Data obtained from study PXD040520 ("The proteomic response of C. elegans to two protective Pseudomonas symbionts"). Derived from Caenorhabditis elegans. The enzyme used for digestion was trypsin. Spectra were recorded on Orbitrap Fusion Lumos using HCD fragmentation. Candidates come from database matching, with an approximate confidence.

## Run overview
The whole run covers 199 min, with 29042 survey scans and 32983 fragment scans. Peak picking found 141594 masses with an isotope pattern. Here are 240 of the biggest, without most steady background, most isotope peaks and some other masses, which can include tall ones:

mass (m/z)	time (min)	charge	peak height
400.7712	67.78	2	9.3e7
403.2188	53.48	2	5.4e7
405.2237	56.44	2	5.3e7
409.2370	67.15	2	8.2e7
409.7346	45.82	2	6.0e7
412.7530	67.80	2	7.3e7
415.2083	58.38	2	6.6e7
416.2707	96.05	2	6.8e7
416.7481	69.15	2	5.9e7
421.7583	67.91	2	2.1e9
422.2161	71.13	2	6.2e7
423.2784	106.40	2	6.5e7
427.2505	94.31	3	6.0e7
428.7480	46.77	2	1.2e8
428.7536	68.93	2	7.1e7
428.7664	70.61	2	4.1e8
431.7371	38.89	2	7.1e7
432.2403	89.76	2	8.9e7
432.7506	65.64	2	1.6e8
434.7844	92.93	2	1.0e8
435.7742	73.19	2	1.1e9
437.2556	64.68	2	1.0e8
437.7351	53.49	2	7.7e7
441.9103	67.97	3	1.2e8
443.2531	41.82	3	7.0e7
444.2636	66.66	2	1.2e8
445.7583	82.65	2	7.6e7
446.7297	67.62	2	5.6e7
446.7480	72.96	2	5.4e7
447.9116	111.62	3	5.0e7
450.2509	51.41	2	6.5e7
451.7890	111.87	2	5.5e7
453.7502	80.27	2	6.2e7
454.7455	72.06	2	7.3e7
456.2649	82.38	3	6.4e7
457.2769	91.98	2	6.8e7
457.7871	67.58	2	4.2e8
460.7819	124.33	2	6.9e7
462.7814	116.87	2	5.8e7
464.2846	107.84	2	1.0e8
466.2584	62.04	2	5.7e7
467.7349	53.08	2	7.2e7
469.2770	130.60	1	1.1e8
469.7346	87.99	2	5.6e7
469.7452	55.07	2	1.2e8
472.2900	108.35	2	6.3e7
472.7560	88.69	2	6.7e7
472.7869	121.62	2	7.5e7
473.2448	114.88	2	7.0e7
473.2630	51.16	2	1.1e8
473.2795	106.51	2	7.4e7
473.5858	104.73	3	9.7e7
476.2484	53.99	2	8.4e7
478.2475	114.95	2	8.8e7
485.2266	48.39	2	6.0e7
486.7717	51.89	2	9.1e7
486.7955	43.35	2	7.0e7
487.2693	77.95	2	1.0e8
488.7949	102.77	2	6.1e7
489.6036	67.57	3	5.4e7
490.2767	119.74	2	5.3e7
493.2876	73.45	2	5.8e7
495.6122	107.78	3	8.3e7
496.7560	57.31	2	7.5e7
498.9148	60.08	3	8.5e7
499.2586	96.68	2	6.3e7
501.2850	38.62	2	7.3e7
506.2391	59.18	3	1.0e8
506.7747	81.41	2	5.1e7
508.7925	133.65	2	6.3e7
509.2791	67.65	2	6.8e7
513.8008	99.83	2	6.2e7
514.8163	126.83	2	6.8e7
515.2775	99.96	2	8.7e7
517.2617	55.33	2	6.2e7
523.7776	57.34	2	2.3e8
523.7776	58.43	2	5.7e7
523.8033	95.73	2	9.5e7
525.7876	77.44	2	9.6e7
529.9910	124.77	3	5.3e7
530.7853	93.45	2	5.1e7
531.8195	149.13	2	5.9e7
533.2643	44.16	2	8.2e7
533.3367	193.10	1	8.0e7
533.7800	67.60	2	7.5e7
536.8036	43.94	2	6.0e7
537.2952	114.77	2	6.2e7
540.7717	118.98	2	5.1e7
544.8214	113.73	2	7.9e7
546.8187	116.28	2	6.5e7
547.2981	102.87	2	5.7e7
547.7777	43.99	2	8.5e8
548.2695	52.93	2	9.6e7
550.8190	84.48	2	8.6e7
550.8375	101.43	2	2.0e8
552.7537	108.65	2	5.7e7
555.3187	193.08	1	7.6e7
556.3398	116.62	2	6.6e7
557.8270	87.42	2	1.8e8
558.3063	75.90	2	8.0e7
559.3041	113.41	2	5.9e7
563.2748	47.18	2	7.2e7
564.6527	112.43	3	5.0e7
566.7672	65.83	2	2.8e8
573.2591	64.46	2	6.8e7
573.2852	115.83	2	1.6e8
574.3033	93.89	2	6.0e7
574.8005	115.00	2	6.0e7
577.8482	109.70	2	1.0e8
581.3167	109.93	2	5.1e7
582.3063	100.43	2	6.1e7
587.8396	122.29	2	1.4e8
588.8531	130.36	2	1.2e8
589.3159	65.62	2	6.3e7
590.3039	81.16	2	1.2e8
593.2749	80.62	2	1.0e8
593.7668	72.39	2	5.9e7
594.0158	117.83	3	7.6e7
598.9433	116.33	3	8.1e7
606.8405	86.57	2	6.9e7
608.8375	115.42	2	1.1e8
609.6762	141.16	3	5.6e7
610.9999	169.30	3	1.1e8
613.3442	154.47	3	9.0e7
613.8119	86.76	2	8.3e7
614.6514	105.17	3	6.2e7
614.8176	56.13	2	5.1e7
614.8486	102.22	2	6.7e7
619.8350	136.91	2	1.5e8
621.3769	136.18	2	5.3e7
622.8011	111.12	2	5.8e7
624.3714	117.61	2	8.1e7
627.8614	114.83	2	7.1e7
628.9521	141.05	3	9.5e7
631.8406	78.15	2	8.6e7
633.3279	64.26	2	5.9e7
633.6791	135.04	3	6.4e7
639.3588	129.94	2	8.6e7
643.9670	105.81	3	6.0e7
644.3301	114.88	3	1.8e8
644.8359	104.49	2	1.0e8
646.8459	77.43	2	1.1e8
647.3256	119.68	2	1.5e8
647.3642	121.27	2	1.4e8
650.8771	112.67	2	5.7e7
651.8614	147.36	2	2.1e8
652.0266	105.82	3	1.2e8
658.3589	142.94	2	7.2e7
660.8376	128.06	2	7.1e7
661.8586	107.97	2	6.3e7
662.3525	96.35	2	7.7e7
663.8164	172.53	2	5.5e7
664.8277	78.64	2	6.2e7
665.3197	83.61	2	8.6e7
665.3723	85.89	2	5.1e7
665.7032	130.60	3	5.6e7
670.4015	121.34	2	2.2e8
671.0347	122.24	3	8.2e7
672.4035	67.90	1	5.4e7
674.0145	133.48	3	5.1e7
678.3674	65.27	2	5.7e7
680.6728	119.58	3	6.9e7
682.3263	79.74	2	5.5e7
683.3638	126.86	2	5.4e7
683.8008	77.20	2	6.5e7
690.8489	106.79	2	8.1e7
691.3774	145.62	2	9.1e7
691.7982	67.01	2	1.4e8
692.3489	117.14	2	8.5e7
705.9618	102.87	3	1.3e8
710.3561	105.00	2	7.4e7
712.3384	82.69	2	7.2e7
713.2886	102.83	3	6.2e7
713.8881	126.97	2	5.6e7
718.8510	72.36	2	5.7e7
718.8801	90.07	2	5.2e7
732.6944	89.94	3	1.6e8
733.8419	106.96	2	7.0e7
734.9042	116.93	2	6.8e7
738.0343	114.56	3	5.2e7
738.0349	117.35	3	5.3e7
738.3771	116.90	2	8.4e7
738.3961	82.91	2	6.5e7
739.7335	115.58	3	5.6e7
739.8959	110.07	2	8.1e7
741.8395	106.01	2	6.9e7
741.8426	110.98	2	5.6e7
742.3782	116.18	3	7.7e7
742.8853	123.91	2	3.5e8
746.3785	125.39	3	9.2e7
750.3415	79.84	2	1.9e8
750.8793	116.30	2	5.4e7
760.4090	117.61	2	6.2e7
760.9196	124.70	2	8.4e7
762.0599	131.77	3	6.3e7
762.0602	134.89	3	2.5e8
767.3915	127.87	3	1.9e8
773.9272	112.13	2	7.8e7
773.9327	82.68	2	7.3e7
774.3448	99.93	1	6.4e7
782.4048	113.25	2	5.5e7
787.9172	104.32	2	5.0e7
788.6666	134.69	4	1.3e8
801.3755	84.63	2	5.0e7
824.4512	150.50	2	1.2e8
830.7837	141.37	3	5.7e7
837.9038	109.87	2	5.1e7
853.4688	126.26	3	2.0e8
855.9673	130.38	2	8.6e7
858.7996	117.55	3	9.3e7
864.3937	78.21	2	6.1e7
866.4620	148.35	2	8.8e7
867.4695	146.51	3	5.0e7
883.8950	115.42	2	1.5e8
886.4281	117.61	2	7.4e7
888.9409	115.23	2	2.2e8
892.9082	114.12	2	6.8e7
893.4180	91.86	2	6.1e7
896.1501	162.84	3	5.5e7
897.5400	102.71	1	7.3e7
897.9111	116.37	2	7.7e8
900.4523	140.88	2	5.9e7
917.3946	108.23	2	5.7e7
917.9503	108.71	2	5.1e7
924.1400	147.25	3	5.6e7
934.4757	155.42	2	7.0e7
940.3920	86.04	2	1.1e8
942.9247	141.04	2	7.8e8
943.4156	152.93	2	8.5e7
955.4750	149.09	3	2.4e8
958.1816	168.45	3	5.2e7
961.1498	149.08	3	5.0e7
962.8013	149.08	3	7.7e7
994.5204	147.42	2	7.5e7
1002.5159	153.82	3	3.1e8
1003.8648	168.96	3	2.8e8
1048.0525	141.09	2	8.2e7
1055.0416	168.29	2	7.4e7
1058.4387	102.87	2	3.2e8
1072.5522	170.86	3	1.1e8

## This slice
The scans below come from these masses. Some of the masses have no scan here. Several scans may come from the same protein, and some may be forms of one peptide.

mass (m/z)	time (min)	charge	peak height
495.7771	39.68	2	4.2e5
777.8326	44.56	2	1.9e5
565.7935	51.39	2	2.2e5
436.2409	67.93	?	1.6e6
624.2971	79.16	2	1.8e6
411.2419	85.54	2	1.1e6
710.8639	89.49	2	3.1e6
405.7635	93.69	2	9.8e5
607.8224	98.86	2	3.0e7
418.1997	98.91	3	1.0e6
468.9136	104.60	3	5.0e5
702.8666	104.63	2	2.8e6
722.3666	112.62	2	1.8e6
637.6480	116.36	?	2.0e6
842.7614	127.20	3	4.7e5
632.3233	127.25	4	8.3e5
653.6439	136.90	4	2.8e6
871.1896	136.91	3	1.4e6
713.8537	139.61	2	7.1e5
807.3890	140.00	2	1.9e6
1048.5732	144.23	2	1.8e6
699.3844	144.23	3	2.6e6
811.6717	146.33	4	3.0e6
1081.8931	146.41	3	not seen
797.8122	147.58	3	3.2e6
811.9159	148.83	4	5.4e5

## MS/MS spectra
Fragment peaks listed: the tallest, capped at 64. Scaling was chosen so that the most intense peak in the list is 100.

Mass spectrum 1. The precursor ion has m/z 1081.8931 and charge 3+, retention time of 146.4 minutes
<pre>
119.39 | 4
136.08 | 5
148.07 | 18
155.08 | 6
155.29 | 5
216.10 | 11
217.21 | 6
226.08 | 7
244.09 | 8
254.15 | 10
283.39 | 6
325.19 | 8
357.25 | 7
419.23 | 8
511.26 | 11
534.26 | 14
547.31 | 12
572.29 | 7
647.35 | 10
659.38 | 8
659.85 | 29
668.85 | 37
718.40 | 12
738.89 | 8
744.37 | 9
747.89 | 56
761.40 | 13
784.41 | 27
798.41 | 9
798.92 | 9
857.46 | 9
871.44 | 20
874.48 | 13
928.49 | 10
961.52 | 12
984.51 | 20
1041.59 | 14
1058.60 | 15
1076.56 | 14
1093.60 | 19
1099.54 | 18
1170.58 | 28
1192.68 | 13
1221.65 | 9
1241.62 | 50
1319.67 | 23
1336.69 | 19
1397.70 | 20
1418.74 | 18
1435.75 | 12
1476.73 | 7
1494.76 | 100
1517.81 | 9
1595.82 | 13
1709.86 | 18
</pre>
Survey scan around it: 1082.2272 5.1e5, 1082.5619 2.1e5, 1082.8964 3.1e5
Top candidate: QDPLVAHLALYDVVNTPGVAADLSHIDSNAK
Confidence: 0.99
Could also be: none
Source protein: Malate dehydrogenase, mitochondrial (mdh-2, O02640)
What each peak is: 136.08 (immonium Y); 155.08 (internal PG); 216.10 (a2); 226.08 (b2-H2O); 244.09 (b2); 254.15 (internal PGV); 419.23 (y4); 534.26 (y5); 647.35 (y6); 659.85 (b12-H2O++); 668.85 (b12++); 718.40 (b13++); 738.89 (y15-H2O++); 744.37 (b7-NH3); 747.89 (y15++); 761.40 (b7); 784.41 (y7); 798.41 (y16++); 857.46 (b8-NH3); 871.44 (y8); 874.48 (b8); 928.49 (b9-NH3); 984.51 (y9); 1041.59 (b10-NH3); 1058.60 (b10); 1099.54 (y10); 1170.58 (y11); 1221.65 (b11); 1241.62 (y12); 1319.67 (b12-NH3); 1336.69 (b12); 1397.70 (y14); 1418.74 (b13-NH3); 1435.75 (b13); 1476.73 (y15-H2O); 1494.76 (y15); 1517.81 (b14-NH3); 1595.82 (y16); 1709.86 (y17)

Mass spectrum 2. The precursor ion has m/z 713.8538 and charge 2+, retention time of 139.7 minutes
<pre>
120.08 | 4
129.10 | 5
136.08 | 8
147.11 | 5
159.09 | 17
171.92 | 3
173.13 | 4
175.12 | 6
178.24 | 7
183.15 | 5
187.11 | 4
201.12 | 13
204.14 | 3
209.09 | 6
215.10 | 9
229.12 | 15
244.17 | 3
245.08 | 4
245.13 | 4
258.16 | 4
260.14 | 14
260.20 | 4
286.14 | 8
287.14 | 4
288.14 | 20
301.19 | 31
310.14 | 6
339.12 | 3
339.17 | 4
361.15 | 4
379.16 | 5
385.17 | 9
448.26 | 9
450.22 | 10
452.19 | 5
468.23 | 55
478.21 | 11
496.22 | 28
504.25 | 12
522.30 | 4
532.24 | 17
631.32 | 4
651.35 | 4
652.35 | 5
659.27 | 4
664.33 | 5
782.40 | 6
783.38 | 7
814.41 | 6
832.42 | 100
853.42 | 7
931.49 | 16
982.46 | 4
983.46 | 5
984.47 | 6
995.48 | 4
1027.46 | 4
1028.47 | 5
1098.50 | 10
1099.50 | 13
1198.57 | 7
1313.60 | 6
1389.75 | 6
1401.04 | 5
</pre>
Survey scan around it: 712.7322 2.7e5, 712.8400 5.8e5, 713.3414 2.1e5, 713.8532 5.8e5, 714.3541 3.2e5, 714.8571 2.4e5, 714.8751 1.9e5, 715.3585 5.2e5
Top candidate: (pyro)-QPTWVPATDFPGK
Confidence: 0.99
Could also be: none
Source protein: Reticulon-like protein (ret-1, Q23188)
What each peak is: 120.08 (immonium F); 129.10 (y1-H2O); 147.11 (y1); 159.09 (immonium W); 187.11 (y2-NH3); 209.09 (b2); 301.19 (y3); 310.14 (b3); 385.17 (internal PATD); 448.26 (y4); 468.23 (a4); 478.21 (b4-H2O); 496.22 (b4); 532.24 (internal PATDF); 652.35 (internal PTWVPA); 664.33 (y6); 814.41 (y8-H2O); 832.42 (y8); 931.49 (y9)

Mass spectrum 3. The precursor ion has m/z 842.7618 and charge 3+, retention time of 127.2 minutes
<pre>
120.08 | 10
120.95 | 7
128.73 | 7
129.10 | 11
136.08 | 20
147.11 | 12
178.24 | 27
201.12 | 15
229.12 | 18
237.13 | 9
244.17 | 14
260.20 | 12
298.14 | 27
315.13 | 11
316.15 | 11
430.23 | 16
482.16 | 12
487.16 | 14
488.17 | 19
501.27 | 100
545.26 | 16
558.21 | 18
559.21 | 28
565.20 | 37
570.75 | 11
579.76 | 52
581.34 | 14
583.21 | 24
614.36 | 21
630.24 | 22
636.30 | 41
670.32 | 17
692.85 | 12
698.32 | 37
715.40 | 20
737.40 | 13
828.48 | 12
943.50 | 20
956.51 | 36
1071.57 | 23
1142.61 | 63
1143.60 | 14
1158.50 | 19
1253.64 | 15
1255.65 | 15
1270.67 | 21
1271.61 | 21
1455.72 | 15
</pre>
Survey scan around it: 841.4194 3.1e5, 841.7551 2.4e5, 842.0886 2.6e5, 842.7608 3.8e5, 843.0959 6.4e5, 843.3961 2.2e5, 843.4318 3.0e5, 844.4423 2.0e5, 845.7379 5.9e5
Top candidate: KTDSEHPFSEILAQDLTLPQEK
Confidence: 0.99
Could also be: none
Source protein: Reticulon-like protein (ret-1, Q23188)
What each peak is: 120.08 (immonium F); 129.10 (y1-H2O); 147.11 (y1); 201.12 (internal DL-CO); 229.12 (internal DL); 315.13 (internal AQD); 501.27 (y4); 570.75 (b10-H2O++); 579.76 (b10++); 614.36 (y5); 636.30 (b11++); 670.32 (a6); 692.85 (b12++); 698.32 (b6); 715.40 (y6); 828.48 (y7); 943.50 (y8); 1071.57 (y9); 1142.61 (y10); 1158.50 (b10); 1271.61 (b11); 1455.72 (b13)

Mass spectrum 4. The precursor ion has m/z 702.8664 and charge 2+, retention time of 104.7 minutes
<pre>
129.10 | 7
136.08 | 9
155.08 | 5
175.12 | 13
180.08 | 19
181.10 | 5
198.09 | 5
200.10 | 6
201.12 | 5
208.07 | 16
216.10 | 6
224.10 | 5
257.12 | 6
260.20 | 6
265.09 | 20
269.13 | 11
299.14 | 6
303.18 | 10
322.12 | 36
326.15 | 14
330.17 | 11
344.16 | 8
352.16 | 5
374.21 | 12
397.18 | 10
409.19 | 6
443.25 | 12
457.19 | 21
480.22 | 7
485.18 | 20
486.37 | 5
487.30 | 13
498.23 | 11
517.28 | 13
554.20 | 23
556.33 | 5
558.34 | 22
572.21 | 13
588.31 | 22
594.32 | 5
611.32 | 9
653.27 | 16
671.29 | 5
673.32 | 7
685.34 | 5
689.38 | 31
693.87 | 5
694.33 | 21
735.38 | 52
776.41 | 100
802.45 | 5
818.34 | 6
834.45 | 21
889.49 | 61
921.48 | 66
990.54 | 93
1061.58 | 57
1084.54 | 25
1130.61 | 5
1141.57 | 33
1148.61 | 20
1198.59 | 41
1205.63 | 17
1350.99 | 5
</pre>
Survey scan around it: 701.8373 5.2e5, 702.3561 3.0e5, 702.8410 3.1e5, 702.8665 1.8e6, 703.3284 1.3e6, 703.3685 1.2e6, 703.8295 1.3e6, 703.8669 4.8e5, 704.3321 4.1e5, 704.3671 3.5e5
Top candidate: AGAGSATLSMALAGAR
Confidence: 0.99
Could also be: none
Source protein: Malate dehydrogenase, mitochondrial (mdh-2, O02640)
What each peak is: 175.12 (y1); 198.09 (internal AGS-H2O); 200.10 (b3); 201.12 (internal LS); 216.10 (internal AGS); 257.12 (b4); 303.18 (y3); 326.15 (b5-H2O); 344.16 (b5); 374.21 (y4); 397.18 (b6-H2O); 487.30 (y5); 498.23 (b7-H2O); 558.34 (y6); 594.32 (y13-H2O++); 611.32 (b8-H2O); 689.38 (y7); 693.87 (precursor-H2O++); 776.41 (y8); 889.49 (y9); 990.54 (y10); 1061.58 (y11); 1084.54 (b13-H2O); 1130.61 (y12-H2O); 1141.57 (b14-H2O); 1148.61 (y12); 1205.63 (y13)

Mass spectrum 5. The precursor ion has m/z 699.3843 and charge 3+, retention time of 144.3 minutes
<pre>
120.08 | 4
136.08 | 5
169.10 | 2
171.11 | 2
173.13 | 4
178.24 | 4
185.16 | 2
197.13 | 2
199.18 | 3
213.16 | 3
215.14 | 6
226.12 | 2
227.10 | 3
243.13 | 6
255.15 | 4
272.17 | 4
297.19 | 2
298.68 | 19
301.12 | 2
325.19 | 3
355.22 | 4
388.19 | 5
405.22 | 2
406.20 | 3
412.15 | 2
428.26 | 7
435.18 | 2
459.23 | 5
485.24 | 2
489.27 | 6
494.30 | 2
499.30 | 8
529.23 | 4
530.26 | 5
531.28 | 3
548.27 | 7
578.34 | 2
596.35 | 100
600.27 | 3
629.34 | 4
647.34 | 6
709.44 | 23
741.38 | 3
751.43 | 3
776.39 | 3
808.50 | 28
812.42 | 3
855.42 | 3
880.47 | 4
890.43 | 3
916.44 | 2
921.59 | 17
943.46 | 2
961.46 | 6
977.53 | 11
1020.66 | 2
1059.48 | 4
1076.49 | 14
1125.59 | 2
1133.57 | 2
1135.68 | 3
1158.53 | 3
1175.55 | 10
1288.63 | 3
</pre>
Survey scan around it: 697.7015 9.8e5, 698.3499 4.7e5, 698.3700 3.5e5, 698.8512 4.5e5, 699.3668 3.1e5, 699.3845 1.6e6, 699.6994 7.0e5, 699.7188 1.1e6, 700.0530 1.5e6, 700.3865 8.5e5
Top candidate: ELYAAVENADVIVIPAGVPR
Confidence: 0.99
Could also be: none
Source protein: Malate dehydrogenase, mitochondrial (mdh-2, O02640)
What each peak is: 136.08 (immonium Y); 169.10 (internal PA); 171.11 (internal AV); 185.16 (internal VI-CO); 197.13 (internal VP); 213.16 (internal VI); 215.14 (a2); 226.12 (internal PAG); 243.13 (b2); 255.15 (y2-NH3); 272.17 (y2); 298.68 (y6++); 301.12 (internal NAD); 325.19 (internal PAGV); 355.22 (y7++); 388.19 (b3-H2O); 405.22 (internal YAAV); 406.20 (b3); 428.26 (y4); 459.23 (b4-H2O); 499.30 (y5); 530.26 (b5-H2O); 548.27 (b5); 596.35 (y6); 647.34 (b6); 709.44 (y7); 776.39 (b7); 808.50 (y8); 890.43 (b8); 921.59 (y9); 943.46 (b9-H2O); 961.46 (b9); 1020.66 (y10); 1076.49 (b10); 1135.68 (y11); 1158.53 (b11-NH3); 1175.55 (b11)

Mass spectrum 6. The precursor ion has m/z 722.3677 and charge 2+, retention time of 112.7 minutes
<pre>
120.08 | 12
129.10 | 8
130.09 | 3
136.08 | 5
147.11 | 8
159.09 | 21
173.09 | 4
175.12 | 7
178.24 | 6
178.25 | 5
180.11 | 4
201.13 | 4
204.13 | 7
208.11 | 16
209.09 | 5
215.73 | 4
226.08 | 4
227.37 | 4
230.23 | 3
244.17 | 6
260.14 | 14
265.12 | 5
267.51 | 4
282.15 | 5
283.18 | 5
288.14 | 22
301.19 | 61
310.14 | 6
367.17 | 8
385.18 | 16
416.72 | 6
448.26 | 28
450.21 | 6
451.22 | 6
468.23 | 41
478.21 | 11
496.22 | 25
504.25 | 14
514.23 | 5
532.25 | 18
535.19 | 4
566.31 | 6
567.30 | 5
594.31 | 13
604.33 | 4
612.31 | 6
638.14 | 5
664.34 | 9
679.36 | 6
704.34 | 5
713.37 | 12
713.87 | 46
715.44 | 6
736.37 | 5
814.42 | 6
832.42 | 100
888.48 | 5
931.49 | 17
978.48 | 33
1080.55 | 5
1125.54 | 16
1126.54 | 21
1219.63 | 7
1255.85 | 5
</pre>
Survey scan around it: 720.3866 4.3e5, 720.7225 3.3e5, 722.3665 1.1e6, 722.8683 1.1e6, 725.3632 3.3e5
Relative to scan 2, the neutral mass is about 17.03 Da heavier. Shared peaks include that scan's y1, y3, y4, y6, y8 and y9.
Top candidate: QPTWVPATDFPGK
Confidence: 0.99
Could also be: none
Source protein: Reticulon-like protein (ret-1, Q23188)
What each peak is: 120.08 (immonium F); 129.10 (y1-H2O); 130.09 (y1-NH3); 147.11 (y1); 159.09 (immonium W); 173.09 (internal AT); 204.13 (y2); 208.11 (b2-H2O); 209.09 (b2-NH3); 260.14 (internal TW-CO); 283.18 (y3-H2O); 288.14 (internal TW); 301.19 (y3); 310.14 (b3-NH3); 385.18 (internal PATD); 416.72 (y8++); 448.26 (y4); 496.22 (b4-NH3); 532.25 (internal PATDF); 594.31 (b5-H2O); 612.31 (b5); 664.34 (y6); 713.37 (precursor-H2O++); 814.42 (y8-H2O); 832.42 (y8); 931.49 (y9); 978.48 (b9-H2O); 1125.54 (b10-H2O); 1126.54 (b10-H2O iso1)

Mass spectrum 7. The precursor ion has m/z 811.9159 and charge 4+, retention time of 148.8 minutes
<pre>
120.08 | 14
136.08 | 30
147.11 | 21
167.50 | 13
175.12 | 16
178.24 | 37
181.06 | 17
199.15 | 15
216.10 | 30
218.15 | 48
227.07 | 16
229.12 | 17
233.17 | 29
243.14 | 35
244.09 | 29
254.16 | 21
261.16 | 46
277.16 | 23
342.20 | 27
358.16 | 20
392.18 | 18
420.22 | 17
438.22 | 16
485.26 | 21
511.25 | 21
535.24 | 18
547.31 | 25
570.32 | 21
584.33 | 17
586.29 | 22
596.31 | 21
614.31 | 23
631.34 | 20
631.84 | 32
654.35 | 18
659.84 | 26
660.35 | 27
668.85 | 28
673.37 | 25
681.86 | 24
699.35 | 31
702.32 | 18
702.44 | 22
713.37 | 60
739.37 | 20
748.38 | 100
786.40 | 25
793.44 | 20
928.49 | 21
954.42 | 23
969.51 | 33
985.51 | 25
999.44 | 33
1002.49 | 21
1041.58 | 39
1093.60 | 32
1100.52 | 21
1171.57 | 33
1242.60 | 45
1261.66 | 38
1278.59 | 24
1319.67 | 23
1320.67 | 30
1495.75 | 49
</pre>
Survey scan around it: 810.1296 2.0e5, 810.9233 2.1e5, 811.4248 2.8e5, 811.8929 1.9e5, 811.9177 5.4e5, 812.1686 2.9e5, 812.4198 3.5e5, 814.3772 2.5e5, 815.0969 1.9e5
Against scan 1, the neutral mass is about 0.98 Da heavier. Shared peaks include that scan's b2 and b12++. Moved by the same mass: scan 1's y4 to 420.22, y5 to 535.24, y9 to 985.51, y10 to 1100.52, y11 to 1171.57.
Top candidate: QDPLVAHLALYDVVNTPGVAADLSHIDSN(deam)AK
Confidence: 0.90
Could also be: none
Source protein: Malate dehydrogenase, mitochondrial (mdh-2, O02640)
What each peak is: 136.08 (immonium Y); 147.11 (y1); 216.10 (a2); 218.15 (y2); 227.07 (b2-NH3); 244.09 (b2); 392.18 (internal LYD); 420.22 (y4); 511.25 (internal PGVAAD); 535.24 (y5); 586.29 (y11++); 659.84 (b12-H2O++); 660.35 (b12-NH3++); 668.85 (b12++); 739.37 (y15-H2O++); 748.38 (y15++); 928.49 (b9-NH3); 985.51 (y9); 1041.58 (b10-NH3); 1100.52 (y10); 1171.57 (y11); 1242.60 (y12); 1319.67 (b12-NH3); 1320.67 (b12-NH3 iso1); 1495.75 (y15)

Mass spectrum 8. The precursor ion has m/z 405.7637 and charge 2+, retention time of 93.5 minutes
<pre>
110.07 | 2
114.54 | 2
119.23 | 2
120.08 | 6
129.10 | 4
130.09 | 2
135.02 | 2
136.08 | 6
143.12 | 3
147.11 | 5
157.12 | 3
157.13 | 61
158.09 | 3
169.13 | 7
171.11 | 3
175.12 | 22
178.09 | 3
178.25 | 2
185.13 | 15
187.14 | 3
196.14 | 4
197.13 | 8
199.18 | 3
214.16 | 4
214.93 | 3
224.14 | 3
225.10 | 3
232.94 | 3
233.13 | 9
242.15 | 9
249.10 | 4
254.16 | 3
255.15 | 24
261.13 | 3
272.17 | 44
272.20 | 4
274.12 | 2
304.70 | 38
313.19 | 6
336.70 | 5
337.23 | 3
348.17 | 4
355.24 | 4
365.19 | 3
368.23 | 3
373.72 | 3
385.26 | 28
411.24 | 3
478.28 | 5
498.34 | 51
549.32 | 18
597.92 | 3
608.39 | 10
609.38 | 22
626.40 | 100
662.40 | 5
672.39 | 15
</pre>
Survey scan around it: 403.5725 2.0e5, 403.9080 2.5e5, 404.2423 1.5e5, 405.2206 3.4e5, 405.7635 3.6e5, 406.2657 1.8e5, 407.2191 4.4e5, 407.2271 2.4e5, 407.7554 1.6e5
Top candidate: AIQLLPR
Confidence: 0.99
Could also be: none
Source protein: Protein transport protein Sec24C (sec-24.1, Q19371)
What each peak is: 157.13 (a2); 158.09 (y1-NH3); 175.12 (y1); 185.13 (b2); 214.16 (internal IQ-CO); 242.15 (internal IQ); 254.16 (y2-H2O); 255.15 (y2-NH3); 272.17 (y2); 313.19 (b3); 355.24 (internal IQL); 368.23 (y3-NH3); 385.26 (y3); 498.34 (y4); 609.38 (y5-NH3); 626.40 (y5)

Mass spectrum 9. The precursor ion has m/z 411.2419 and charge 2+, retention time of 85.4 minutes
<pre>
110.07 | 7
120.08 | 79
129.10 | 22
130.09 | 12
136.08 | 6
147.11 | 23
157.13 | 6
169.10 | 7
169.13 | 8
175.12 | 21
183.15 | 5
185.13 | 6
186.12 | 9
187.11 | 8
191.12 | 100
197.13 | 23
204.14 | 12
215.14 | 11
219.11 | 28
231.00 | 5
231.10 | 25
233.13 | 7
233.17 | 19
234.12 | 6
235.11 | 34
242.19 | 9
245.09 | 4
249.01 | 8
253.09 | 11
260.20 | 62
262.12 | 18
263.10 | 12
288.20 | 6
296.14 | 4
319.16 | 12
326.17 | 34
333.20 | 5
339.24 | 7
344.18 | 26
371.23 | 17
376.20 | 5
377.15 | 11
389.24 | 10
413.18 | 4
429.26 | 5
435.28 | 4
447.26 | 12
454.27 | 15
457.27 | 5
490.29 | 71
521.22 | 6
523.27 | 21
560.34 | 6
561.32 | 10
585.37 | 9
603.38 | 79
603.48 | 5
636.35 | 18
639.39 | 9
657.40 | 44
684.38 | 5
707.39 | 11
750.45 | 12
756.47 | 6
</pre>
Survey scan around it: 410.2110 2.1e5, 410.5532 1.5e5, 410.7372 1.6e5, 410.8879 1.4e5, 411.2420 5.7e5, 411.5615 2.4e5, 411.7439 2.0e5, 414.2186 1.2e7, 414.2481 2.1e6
Top candidate: AFITEIK
Confidence: 0.99
Could also be: none
Source protein: Protein transport protein Sec24C (sec-24.1, Q19371)
What each peak is: 120.08 (immonium F); 129.10 (y1-H2O); 130.09 (y1-NH3); 147.11 (y1); 191.12 (a2); 197.13 (internal IT-H2O); 215.14 (internal IT); 219.11 (b2); 231.10 (internal TE); 242.19 (y2-H2O); 260.20 (y2); 326.17 (internal ITE-H2O); 344.18 (internal ITE); 371.23 (y3-H2O); 389.24 (y3); 457.27 (internal ITEI); 490.29 (y4); 585.37 (y5-H2O); 603.38 (y5); 750.45 (y6)
Apparently also in the isolation window: VDFNVPLKDGK, 3+, precursor 411.23. Ions: 204.14 (y2); 319.16 (y3); 447.26 (y4); 560.34 (y5); 657.40 (y6); 756.47 (y7)

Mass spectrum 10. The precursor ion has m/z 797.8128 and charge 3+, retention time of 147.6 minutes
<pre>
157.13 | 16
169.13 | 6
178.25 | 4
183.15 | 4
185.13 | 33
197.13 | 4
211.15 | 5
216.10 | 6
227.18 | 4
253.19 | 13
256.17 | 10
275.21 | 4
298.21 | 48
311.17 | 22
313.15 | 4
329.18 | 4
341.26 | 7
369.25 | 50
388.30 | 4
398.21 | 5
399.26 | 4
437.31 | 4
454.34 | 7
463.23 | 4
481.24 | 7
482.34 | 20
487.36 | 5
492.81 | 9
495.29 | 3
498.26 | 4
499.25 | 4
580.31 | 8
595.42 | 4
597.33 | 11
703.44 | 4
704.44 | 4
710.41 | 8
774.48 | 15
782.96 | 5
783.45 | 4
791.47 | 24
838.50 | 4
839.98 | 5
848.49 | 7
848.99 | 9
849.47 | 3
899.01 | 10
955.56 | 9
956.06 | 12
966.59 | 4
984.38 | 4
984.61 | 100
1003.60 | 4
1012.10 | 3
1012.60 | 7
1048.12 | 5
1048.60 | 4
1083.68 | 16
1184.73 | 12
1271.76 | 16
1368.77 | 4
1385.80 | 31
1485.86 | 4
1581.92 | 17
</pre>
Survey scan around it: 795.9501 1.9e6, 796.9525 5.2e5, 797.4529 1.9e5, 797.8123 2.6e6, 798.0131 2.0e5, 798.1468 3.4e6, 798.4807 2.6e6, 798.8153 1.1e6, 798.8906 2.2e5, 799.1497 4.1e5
Top candidate: ALIAIITNPVNSTVPIASEVLKK
Confidence: 0.99
Could also be: none
Source protein: Malate dehydrogenase, mitochondrial (mdh-2, O02640)
What each peak is: 157.13 (a2); 169.13 (internal PV-CO); 183.15 (internal PI-CO); 185.13 (b2); 197.13 (internal PV); 211.15 (internal PI); 216.10 (internal TN); 227.18 (internal LI); 275.21 (y2); 298.21 (b3); 311.17 (internal NPV); 313.15 (internal TNP); 329.18 (internal ITN); 341.26 (a4); 369.25 (b4); 388.30 (y3); 398.21 (internal PVNS); 399.26 (internal AIIT); 454.34 (a5); 482.34 (b5); 487.36 (y4); 492.81 (y9++); 498.26 (internal PIASE); 499.25 (internal PVNST); 595.42 (b6); 597.33 (internal PIASEV); 703.44 (y6); 774.48 (y7); 782.96 (y15-NH3++); 791.47 (y15++); 839.98 (y16-NH3++); 848.49 (y16++); 899.01 (y17++); 955.56 (y18++); 956.06 (y18++ iso1); 966.59 (y9-H2O); 984.61 (y9); 1003.60 (y19-NH3++); 1012.10 (y19++); 1012.60 (y19++ iso1); 1083.68 (y10); 1184.73 (y11); 1271.76 (y12); 1368.77 (y13-NH3); 1385.80 (y13); 1581.92 (y15)

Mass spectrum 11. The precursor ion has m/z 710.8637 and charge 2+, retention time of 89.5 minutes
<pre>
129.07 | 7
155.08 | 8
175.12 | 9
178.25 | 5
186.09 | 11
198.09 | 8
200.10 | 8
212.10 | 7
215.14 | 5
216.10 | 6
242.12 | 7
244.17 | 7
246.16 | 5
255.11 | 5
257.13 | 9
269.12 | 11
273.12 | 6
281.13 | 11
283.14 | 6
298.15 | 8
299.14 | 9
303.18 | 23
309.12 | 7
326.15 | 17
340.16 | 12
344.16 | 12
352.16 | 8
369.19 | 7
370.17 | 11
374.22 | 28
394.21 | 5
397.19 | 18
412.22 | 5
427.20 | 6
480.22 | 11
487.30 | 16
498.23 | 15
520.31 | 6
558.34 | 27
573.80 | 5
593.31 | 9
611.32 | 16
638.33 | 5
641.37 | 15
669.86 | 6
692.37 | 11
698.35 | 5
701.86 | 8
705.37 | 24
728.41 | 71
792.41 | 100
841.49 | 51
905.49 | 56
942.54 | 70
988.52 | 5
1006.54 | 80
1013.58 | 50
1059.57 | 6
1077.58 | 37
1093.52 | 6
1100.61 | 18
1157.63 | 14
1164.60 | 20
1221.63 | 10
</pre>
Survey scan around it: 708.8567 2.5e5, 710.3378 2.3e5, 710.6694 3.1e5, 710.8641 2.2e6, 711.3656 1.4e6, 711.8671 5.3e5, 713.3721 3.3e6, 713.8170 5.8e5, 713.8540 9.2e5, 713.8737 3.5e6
Relative to scan 4, the neutral mass is about 15.99 Da heavier. Recurring here: scan 4's b3, b4, b5, y1, y3, y4, y5 and y6. Shifted by that mass: that scan's y7 to 705.37, y8 to 792.41, y9 to 905.49, y10 to 1006.54, y11 to 1077.58.
Top candidate: AGAGSATLSM(ox)ALAGAR
Confidence: 0.99
Could also be: none
Source protein: Malate dehydrogenase, mitochondrial (mdh-2, O02640)
What each peak is: 129.07 (b2); 175.12 (y1); 186.09 (internal GAG); 198.09 (internal AGS-H2O); 200.10 (b3); 215.14 (internal TL); 216.10 (internal AGS); 246.16 (y2); 257.13 (b4); 273.12 (internal GAGS); 303.18 (y3); 326.15 (b5-H2O); 344.16 (b5); 374.22 (y4); 397.19 (b6-H2O); 487.30 (y5); 498.23 (b7-H2O); 558.34 (y6); 573.80 (y12-H2O++); 611.32 (y13++); 638.33 (y14-NH3++); 641.37 (y7-CH4SO); 698.35 (b9-H2O); 701.86 (precursor-H2O++); 705.37 (y7); 728.41 (y8-CH4SO); 792.41 (y8); 841.49 (y9-CH4SO); 905.49 (y9); 942.54 (y10-CH4SO); 988.52 (y10-H2O); 1006.54 (y10); 1013.58 (y11-CH4SO); 1059.57 (y11-H2O); 1077.58 (y11); 1100.61 (y12-CH4SO); 1157.63 (y13-CH4SO); 1164.60 (y12); 1221.63 (y13)

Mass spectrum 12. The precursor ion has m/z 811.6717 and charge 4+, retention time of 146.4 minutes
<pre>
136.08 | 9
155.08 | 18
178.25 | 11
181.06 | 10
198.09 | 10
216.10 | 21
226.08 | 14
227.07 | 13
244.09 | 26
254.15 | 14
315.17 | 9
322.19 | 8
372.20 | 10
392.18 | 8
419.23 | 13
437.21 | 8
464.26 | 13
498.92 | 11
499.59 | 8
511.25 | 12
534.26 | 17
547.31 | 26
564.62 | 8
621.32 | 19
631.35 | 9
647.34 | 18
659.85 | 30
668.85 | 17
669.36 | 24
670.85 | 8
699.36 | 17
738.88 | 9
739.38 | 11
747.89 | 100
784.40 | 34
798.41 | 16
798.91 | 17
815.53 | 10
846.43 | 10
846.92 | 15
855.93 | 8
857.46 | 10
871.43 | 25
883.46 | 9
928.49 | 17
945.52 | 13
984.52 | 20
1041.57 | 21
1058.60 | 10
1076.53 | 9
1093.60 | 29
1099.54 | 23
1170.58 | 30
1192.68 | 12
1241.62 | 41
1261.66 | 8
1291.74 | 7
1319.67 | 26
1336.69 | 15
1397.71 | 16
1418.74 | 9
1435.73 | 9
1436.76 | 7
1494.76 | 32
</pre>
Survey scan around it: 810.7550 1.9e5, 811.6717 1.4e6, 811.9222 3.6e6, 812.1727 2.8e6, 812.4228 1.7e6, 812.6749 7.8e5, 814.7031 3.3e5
Same neutral mass as scan 1, in a different charge state and at about the same time. Shared peaks include that scan's y9, y10, y11, y12, y14, y15, y15++ and y16++.
Top candidate: QDPLVAHLALYDVVNTPGVAADLSHIDSNAK
Confidence: 0.99
Could also be: none
Source protein: Malate dehydrogenase, mitochondrial (mdh-2, O02640)
What each peak is: 136.08 (immonium Y); 155.08 (internal PG); 216.10 (a2); 226.08 (b2-H2O); 227.07 (b2-NH3); 244.09 (b2); 254.15 (internal PGV); 315.17 (y3-NH3); 322.19 (internal AHL); 372.20 (b7-H2O++); 392.18 (internal LYD); 419.23 (y4); 437.21 (b4-NH3); 464.26 (b9-H2O++); 498.92 (y15+++); 511.25 (internal PGVAAD); 534.26 (y5); 621.32 (y12++); 647.34 (y6); 659.85 (b12-H2O++); 668.85 (b12++); 669.36 (b12++ iso1); 670.85 (y13++); 699.36 (y14++); 738.88 (y15-H2O++); 739.38 (y15-NH3++); 747.89 (y15++); 784.40 (y7); 798.41 (y16++); 798.91 (y16++ iso1); 846.43 (y17-H2O++); 846.92 (y17-NH3++); 857.46 (b8-NH3); 871.43 (y8); 928.49 (b9-NH3); 945.52 (b9); 984.52 (y9); 1041.57 (b10-NH3); 1058.60 (b10); 1099.54 (y10); 1170.58 (y11); 1241.62 (y12); 1319.67 (b12-NH3); 1336.69 (b12); 1397.71 (y14); 1418.74 (b13-NH3); 1494.76 (y15)

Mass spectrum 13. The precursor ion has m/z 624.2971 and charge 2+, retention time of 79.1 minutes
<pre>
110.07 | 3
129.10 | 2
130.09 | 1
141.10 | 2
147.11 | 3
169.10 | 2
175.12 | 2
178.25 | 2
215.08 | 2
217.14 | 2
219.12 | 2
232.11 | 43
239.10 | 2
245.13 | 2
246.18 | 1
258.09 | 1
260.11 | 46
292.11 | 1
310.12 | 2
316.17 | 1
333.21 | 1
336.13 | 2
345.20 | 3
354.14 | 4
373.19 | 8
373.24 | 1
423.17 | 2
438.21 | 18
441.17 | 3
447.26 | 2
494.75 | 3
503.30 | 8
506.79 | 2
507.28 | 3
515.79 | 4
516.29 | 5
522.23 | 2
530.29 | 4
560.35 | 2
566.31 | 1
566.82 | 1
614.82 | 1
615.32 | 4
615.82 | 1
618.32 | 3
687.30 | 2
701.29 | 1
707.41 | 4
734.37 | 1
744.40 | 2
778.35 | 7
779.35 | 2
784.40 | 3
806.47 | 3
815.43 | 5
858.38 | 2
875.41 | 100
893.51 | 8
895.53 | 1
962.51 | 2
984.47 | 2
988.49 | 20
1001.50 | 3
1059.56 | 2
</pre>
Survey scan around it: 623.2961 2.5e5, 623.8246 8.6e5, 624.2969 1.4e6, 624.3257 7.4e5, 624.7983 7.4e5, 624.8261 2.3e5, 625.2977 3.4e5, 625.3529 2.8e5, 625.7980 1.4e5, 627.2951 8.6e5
Top candidate: C(cam)VIPC(cam)DTNIR
Confidence: 0.99
Could also be: none
Source protein: Cytochrome c oxidase subunit 2 (ctc-2, P24894)
What each peak is: 175.12 (y1); 232.11 (a2); 258.09 (internal PC(cam)); 260.11 (b2); 345.20 (a3); 373.19 (b3); 438.21 (y7++); 494.75 (y8++); 503.30 (y4); 618.32 (y5); 701.29 (internal PC(cam)DTNI); 778.35 (y6); 858.38 (y7-NH3); 875.41 (y7); 988.49 (y8)

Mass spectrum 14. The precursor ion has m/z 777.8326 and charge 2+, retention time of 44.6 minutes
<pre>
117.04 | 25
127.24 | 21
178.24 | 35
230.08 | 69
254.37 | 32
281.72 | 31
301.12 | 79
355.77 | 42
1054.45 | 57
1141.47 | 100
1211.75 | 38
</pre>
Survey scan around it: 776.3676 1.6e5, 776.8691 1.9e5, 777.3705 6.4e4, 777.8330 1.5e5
Top candidate: NDAISGGSEM(ox)TVDDK
Confidence: 0.90
Could also be: none
Source protein: Protein transport protein Sec24C (sec-24.1, Q19371)
What each peak is: 230.08 (b2); 301.12 (b3); 1054.45 (y10); 1141.47 (y11)

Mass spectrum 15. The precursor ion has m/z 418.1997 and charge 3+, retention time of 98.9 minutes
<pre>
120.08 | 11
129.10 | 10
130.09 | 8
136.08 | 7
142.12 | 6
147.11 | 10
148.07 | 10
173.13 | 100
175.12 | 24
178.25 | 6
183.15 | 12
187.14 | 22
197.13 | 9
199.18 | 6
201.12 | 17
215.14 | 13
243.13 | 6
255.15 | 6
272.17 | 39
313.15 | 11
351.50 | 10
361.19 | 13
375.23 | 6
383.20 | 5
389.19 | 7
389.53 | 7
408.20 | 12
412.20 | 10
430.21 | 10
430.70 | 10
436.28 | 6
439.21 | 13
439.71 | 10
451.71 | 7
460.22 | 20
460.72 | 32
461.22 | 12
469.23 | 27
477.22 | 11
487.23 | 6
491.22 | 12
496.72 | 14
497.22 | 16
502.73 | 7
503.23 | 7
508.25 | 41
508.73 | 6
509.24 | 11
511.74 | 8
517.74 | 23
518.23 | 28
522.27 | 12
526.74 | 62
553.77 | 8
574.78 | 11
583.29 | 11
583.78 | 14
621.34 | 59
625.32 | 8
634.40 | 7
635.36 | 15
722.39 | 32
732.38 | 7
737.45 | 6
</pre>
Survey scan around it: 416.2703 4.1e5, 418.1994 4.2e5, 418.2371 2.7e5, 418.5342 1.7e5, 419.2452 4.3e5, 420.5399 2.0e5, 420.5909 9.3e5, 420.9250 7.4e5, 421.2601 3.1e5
Top candidate: SLDQLSLGEPR plus a calcium ion in place of two protons (+37.947 Da), site not determined
Confidence: 0.90
Could also be: none
Source protein: Cytochrome c oxidase subunit 2 (ctc-2, P24894)
What each peak is: 173.13 (a2); 175.12 (y1); 201.12 (b2); 255.15 (y2-NH3); 272.17 (y2); 313.15 (y8+++); 351.50 (y9+++); 389.19 (y10+++); 389.53 (y10+++ iso1); 412.20 (precursor-H2O+++); 460.22 (y8-H2O++); 460.72 (y8-NH3++); 469.23 (y8++); 517.74 (y9-H2O++); 518.23 (y9-NH3++); 526.74 (y9++); 583.29 (y10++); 583.78 (y10++ iso1)

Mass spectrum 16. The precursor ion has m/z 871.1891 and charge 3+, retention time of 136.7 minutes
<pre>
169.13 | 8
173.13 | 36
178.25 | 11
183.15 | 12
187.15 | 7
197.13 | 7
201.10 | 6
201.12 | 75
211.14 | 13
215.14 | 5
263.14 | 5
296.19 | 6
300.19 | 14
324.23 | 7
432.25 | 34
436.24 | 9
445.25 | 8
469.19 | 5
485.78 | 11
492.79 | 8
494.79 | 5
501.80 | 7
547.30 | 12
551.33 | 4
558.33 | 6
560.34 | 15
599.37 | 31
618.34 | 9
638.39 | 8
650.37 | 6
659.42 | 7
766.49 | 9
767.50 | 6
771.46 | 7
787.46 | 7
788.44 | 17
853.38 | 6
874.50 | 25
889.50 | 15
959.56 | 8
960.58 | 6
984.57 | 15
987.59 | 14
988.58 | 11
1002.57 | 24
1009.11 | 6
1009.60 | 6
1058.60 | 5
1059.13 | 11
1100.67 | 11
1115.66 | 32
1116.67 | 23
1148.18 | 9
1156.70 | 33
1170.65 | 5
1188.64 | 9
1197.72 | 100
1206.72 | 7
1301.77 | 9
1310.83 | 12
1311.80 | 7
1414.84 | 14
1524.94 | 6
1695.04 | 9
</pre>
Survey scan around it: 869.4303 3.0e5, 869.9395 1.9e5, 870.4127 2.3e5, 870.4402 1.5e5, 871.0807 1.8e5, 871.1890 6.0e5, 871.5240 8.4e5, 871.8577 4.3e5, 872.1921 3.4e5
Top candidate: TVVPVVGGHAGITIIPLLSQVKPSTK
Confidence: 0.99
Could also be: none
Source protein: Malate dehydrogenase, mitochondrial (mdh-2, O02640)
What each peak is: 169.13 (internal VP-CO); 173.13 (a2); 183.15 (internal IP-CO); 187.15 (internal IT-CO); 197.13 (internal VP); 201.12 (b2); 211.14 (internal IP); 215.14 (internal IT); 300.19 (b3); 324.23 (internal IIP); 432.25 (y4); 485.78 (y9-NH3++); 547.30 (internal PVVGGH); 560.34 (y5); 599.37 (y11++); 638.39 (internal PLLSQV); 659.42 (y6); 771.46 (y23+++); 787.46 (y7); 874.50 (y8); 987.59 (y9); 1009.11 (y20++); 1100.67 (y10); 1148.18 (y23-NH3++); 1156.70 (y23++); 1170.65 (b13-H2O); 1197.72 (y11); 1301.77 (b14); 1414.84 (b15); 1524.94 (y14); 1695.04 (y16)

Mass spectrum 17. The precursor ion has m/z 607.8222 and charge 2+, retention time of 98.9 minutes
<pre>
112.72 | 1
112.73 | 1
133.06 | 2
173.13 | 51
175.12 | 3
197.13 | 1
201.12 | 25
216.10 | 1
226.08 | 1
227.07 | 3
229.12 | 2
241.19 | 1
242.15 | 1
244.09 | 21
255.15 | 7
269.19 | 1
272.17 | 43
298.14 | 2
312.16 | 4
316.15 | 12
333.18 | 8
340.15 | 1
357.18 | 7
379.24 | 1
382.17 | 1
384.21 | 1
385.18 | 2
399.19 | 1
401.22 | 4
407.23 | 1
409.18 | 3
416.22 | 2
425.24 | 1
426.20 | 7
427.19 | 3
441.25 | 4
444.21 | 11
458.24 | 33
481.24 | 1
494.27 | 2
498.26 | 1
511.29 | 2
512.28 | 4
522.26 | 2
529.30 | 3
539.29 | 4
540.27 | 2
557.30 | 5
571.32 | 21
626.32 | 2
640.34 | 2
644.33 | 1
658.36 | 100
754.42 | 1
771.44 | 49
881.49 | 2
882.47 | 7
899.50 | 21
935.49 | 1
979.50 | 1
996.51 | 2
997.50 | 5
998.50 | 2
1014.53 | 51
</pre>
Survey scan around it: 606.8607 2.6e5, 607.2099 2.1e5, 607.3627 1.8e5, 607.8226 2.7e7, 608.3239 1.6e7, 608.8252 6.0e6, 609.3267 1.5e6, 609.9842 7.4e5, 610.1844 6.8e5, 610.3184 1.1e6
Relative to scan 15, this peptide measures about 37.95 Da lighter. Shared peaks include scan 15's b2, y1 and y2.
Top candidate: SLDQLSLGEPR
Confidence: 0.99
Could also be: none
Source protein: Cytochrome c oxidase subunit 2 (ctc-2, P24894)
What each peak is: 173.13 (a2); 175.12 (y1); 201.12 (b2); 216.10 (internal DQ-CO); 229.12 (internal LD); 242.15 (internal QL); 244.09 (internal DQ); 255.15 (y2-NH3); 272.17 (y2); 298.14 (b3-H2O); 316.15 (b3); 357.18 (internal LDQ); 401.22 (y3); 416.22 (a4); 426.20 (b4-H2O); 427.19 (b4-NH3); 441.25 (y8-H2O++); 444.21 (b4); 458.24 (y4); 529.30 (a5); 539.29 (b5-H2O); 540.27 (b5-NH3); 557.30 (b5); 571.32 (y5); 626.32 (b6-H2O); 640.34 (y6-H2O); 644.33 (b6); 658.36 (y6); 754.42 (y7-NH3); 771.44 (y7); 881.49 (y8-H2O); 882.47 (y8-NH3); 899.50 (y8); 996.51 (y9-H2O); 997.50 (y9-NH3); 1014.53 (y9)

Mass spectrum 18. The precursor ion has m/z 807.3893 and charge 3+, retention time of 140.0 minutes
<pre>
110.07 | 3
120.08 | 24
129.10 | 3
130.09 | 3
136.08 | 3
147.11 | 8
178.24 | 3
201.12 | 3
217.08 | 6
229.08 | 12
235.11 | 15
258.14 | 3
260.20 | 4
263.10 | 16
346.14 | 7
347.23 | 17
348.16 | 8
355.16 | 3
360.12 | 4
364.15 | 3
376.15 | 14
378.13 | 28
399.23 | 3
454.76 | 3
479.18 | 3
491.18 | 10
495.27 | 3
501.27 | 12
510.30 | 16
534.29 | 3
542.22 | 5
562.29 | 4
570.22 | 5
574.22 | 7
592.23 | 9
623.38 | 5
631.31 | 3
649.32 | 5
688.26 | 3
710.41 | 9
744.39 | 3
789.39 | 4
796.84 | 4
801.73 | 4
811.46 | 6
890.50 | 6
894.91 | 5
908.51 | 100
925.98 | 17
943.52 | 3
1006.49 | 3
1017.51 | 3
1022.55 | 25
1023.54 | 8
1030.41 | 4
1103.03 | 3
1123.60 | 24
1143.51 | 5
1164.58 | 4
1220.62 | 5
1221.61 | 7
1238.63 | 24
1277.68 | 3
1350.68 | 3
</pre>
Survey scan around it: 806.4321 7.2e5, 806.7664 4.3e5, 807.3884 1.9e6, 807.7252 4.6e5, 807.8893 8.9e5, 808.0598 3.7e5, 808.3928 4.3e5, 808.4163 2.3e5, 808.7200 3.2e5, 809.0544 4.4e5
Top candidate: TDSEHPFSEILAQDLTLPQEK with a sodium ion in place of a proton (+21.982 Da); the site is not settled
Confidence: 0.40
Could also be: none
Source protein: Reticulon-like protein (ret-1, Q23188), if the peptide is right
What each peak is: 110.07 (immonium H); 120.08 (immonium F); 129.10 (y1-H2O); 130.09 (y1-NH3); 147.11 (y1); 217.08 (b2); 258.14 (y2-H2O); 346.14 (internal FSE-H2O); 355.16 (internal PQE); 364.15 (internal FSE); 501.27 (y4); 542.22 (a5); 570.22 (b5); 796.84 (b14++); 811.46 (y7-NH3); 894.91 (b16-H2O++); 925.98 (y16++); 1030.41 (b9); 1143.51 (b10); 1164.58 (y10); 1277.68 (y11)

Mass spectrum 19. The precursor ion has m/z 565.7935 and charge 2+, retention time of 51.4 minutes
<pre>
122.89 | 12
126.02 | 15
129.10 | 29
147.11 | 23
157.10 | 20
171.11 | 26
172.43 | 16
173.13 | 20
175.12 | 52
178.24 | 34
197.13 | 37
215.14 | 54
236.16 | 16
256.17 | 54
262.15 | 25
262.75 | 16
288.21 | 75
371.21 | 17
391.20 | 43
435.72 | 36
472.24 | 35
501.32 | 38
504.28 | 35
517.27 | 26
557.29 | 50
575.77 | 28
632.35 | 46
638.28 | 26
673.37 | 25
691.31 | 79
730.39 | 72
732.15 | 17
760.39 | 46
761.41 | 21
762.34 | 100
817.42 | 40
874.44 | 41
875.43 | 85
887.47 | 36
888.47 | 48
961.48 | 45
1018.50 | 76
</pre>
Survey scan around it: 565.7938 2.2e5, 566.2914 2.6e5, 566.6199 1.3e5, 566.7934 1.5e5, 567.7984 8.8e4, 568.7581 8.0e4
Top candidate: GVVLAGNEESR
Confidence: 0.99
Could also be: none
Source protein: Aldehyde dehydrogenase (alh-5, O44555)
What each peak is: 129.10 (a2); 157.10 (b2); 175.12 (y1); 256.17 (b3); 262.15 (y2); 391.20 (y3); 557.29 (precursor-NH3++); 691.31 (y6); 762.34 (y7); 875.43 (y8)

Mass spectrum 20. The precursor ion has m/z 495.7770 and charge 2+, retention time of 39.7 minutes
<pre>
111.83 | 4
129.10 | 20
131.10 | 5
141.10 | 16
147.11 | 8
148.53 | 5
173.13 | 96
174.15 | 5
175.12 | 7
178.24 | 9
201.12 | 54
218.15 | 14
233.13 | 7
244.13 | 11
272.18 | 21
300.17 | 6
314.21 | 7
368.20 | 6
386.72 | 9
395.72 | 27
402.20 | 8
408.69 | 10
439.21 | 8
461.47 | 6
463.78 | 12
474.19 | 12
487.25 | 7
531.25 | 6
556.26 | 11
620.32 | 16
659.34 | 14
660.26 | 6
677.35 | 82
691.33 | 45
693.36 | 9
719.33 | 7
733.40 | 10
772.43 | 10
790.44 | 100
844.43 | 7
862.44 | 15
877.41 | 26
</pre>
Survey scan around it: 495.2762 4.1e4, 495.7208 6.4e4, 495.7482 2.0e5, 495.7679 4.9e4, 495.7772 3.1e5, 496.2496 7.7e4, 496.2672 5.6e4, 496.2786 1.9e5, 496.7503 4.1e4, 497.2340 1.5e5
Top candidate: SLLGTDKEK
Confidence: 0.70
Could also be: none
Source protein: Protein transport protein Sec24C (sec-24.1, Q19371), if the peptide is right
What each peak is: 129.10 (y1-H2O); 147.11 (y1); 173.13 (a2); 201.12 (b2); 244.13 (internal DK); 314.21 (b3); 386.72 (y7-H2O++); 395.72 (y7++); 620.32 (y5); 659.34 (y6-H2O); 677.35 (y6); 772.43 (y7-H2O); 790.44 (y7); 844.43 (b8)

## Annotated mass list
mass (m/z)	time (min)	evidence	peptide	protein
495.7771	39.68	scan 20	SLLGTDKEK (uncertain)	sec-24.1, if the peptide is right
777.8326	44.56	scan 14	NDAISGGSEM(ox)TVDDK	sec-24.1
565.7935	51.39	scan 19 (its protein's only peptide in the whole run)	GVVLAGNEESR	alh-5 (rests on one peptide)
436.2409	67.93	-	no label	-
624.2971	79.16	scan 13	C(cam)VIPC(cam)DTNIR	ctc-2
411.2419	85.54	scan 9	AFITEIK	sec-24.1
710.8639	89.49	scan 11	AGAGSATLSM(ox)ALAGAR	mdh-2
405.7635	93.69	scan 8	AIQLLPR	sec-24.1
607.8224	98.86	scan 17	SLDQLSLGEPR	ctc-2
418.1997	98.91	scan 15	SLDQLSLGEPR + a calcium ion in place of two protons (+37.947 Da) (site open)	ctc-2
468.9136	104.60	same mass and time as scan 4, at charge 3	AGAGSATLSMALAGAR	mdh-2
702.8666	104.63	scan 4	AGAGSATLSMALAGAR	mdh-2
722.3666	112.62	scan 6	QPTWVPATDFPGK	ret-1
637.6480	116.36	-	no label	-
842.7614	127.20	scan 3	KTDSEHPFSEILAQDLTLPQEK	ret-1
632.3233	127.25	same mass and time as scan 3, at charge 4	KTDSEHPFSEILAQDLTLPQEK	ret-1
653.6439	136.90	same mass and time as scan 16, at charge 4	TVVPVVGGHAGITIIPLLSQVKPSTK	mdh-2
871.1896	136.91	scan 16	TVVPVVGGHAGITIIPLLSQVKPSTK	mdh-2
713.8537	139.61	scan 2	(pyro)-QPTWVPATDFPGK	ret-1
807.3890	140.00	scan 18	TDSEHPFSEILAQDLTLPQEK with a sodium ion in place of a proton (+21.982 Da); the site is not settled (only a guess)	ret-1, if the peptide is right
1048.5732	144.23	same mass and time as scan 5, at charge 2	ELYAAVENADVIVIPAGVPR	mdh-2
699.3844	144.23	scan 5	ELYAAVENADVIVIPAGVPR	mdh-2
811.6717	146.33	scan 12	QDPLVAHLALYDVVNTPGVAADLSHIDSNAK	mdh-2
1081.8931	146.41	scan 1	QDPLVAHLALYDVVNTPGVAADLSHIDSNAK	mdh-2
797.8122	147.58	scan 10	ALIAIITNPVNSTVPIASEVLKK	mdh-2
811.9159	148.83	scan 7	QDPLVAHLALYDVVNTPGVAADLSHIDSN(deam)AK	mdh-2

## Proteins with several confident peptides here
- Scans 1, 4, 5, 7, 10, 11, 12 and 16: 5 peptides of Malate dehydrogenase, mitochondrial (mdh-2, O02640). These scans cover residues 50-80, 89-108, 139-161, 196-221 and 246-261 of its 341 residues.
- Scans 2, 3 and 6: 2 peptides of Reticulon-like protein (ret-1, Q23188). These scans cover residues 14-26 and 88-109 of its 222 residues. Scan 18 may belong here too.
- Scans 8, 9 and 14: 3 peptides of Protein transport protein Sec24C (sec-24.1, Q19371). These scans cover residues 818-824, 943-957 and 1068-1074 of its 1126 residues. Scan 20 may belong here too.
- Scans 13, 15 and 17: 2 peptides of Cytochrome c oxidase subunit 2 (ctc-2, P24894). These scans cover residues 127-137 and 145-154 of its 231 residues.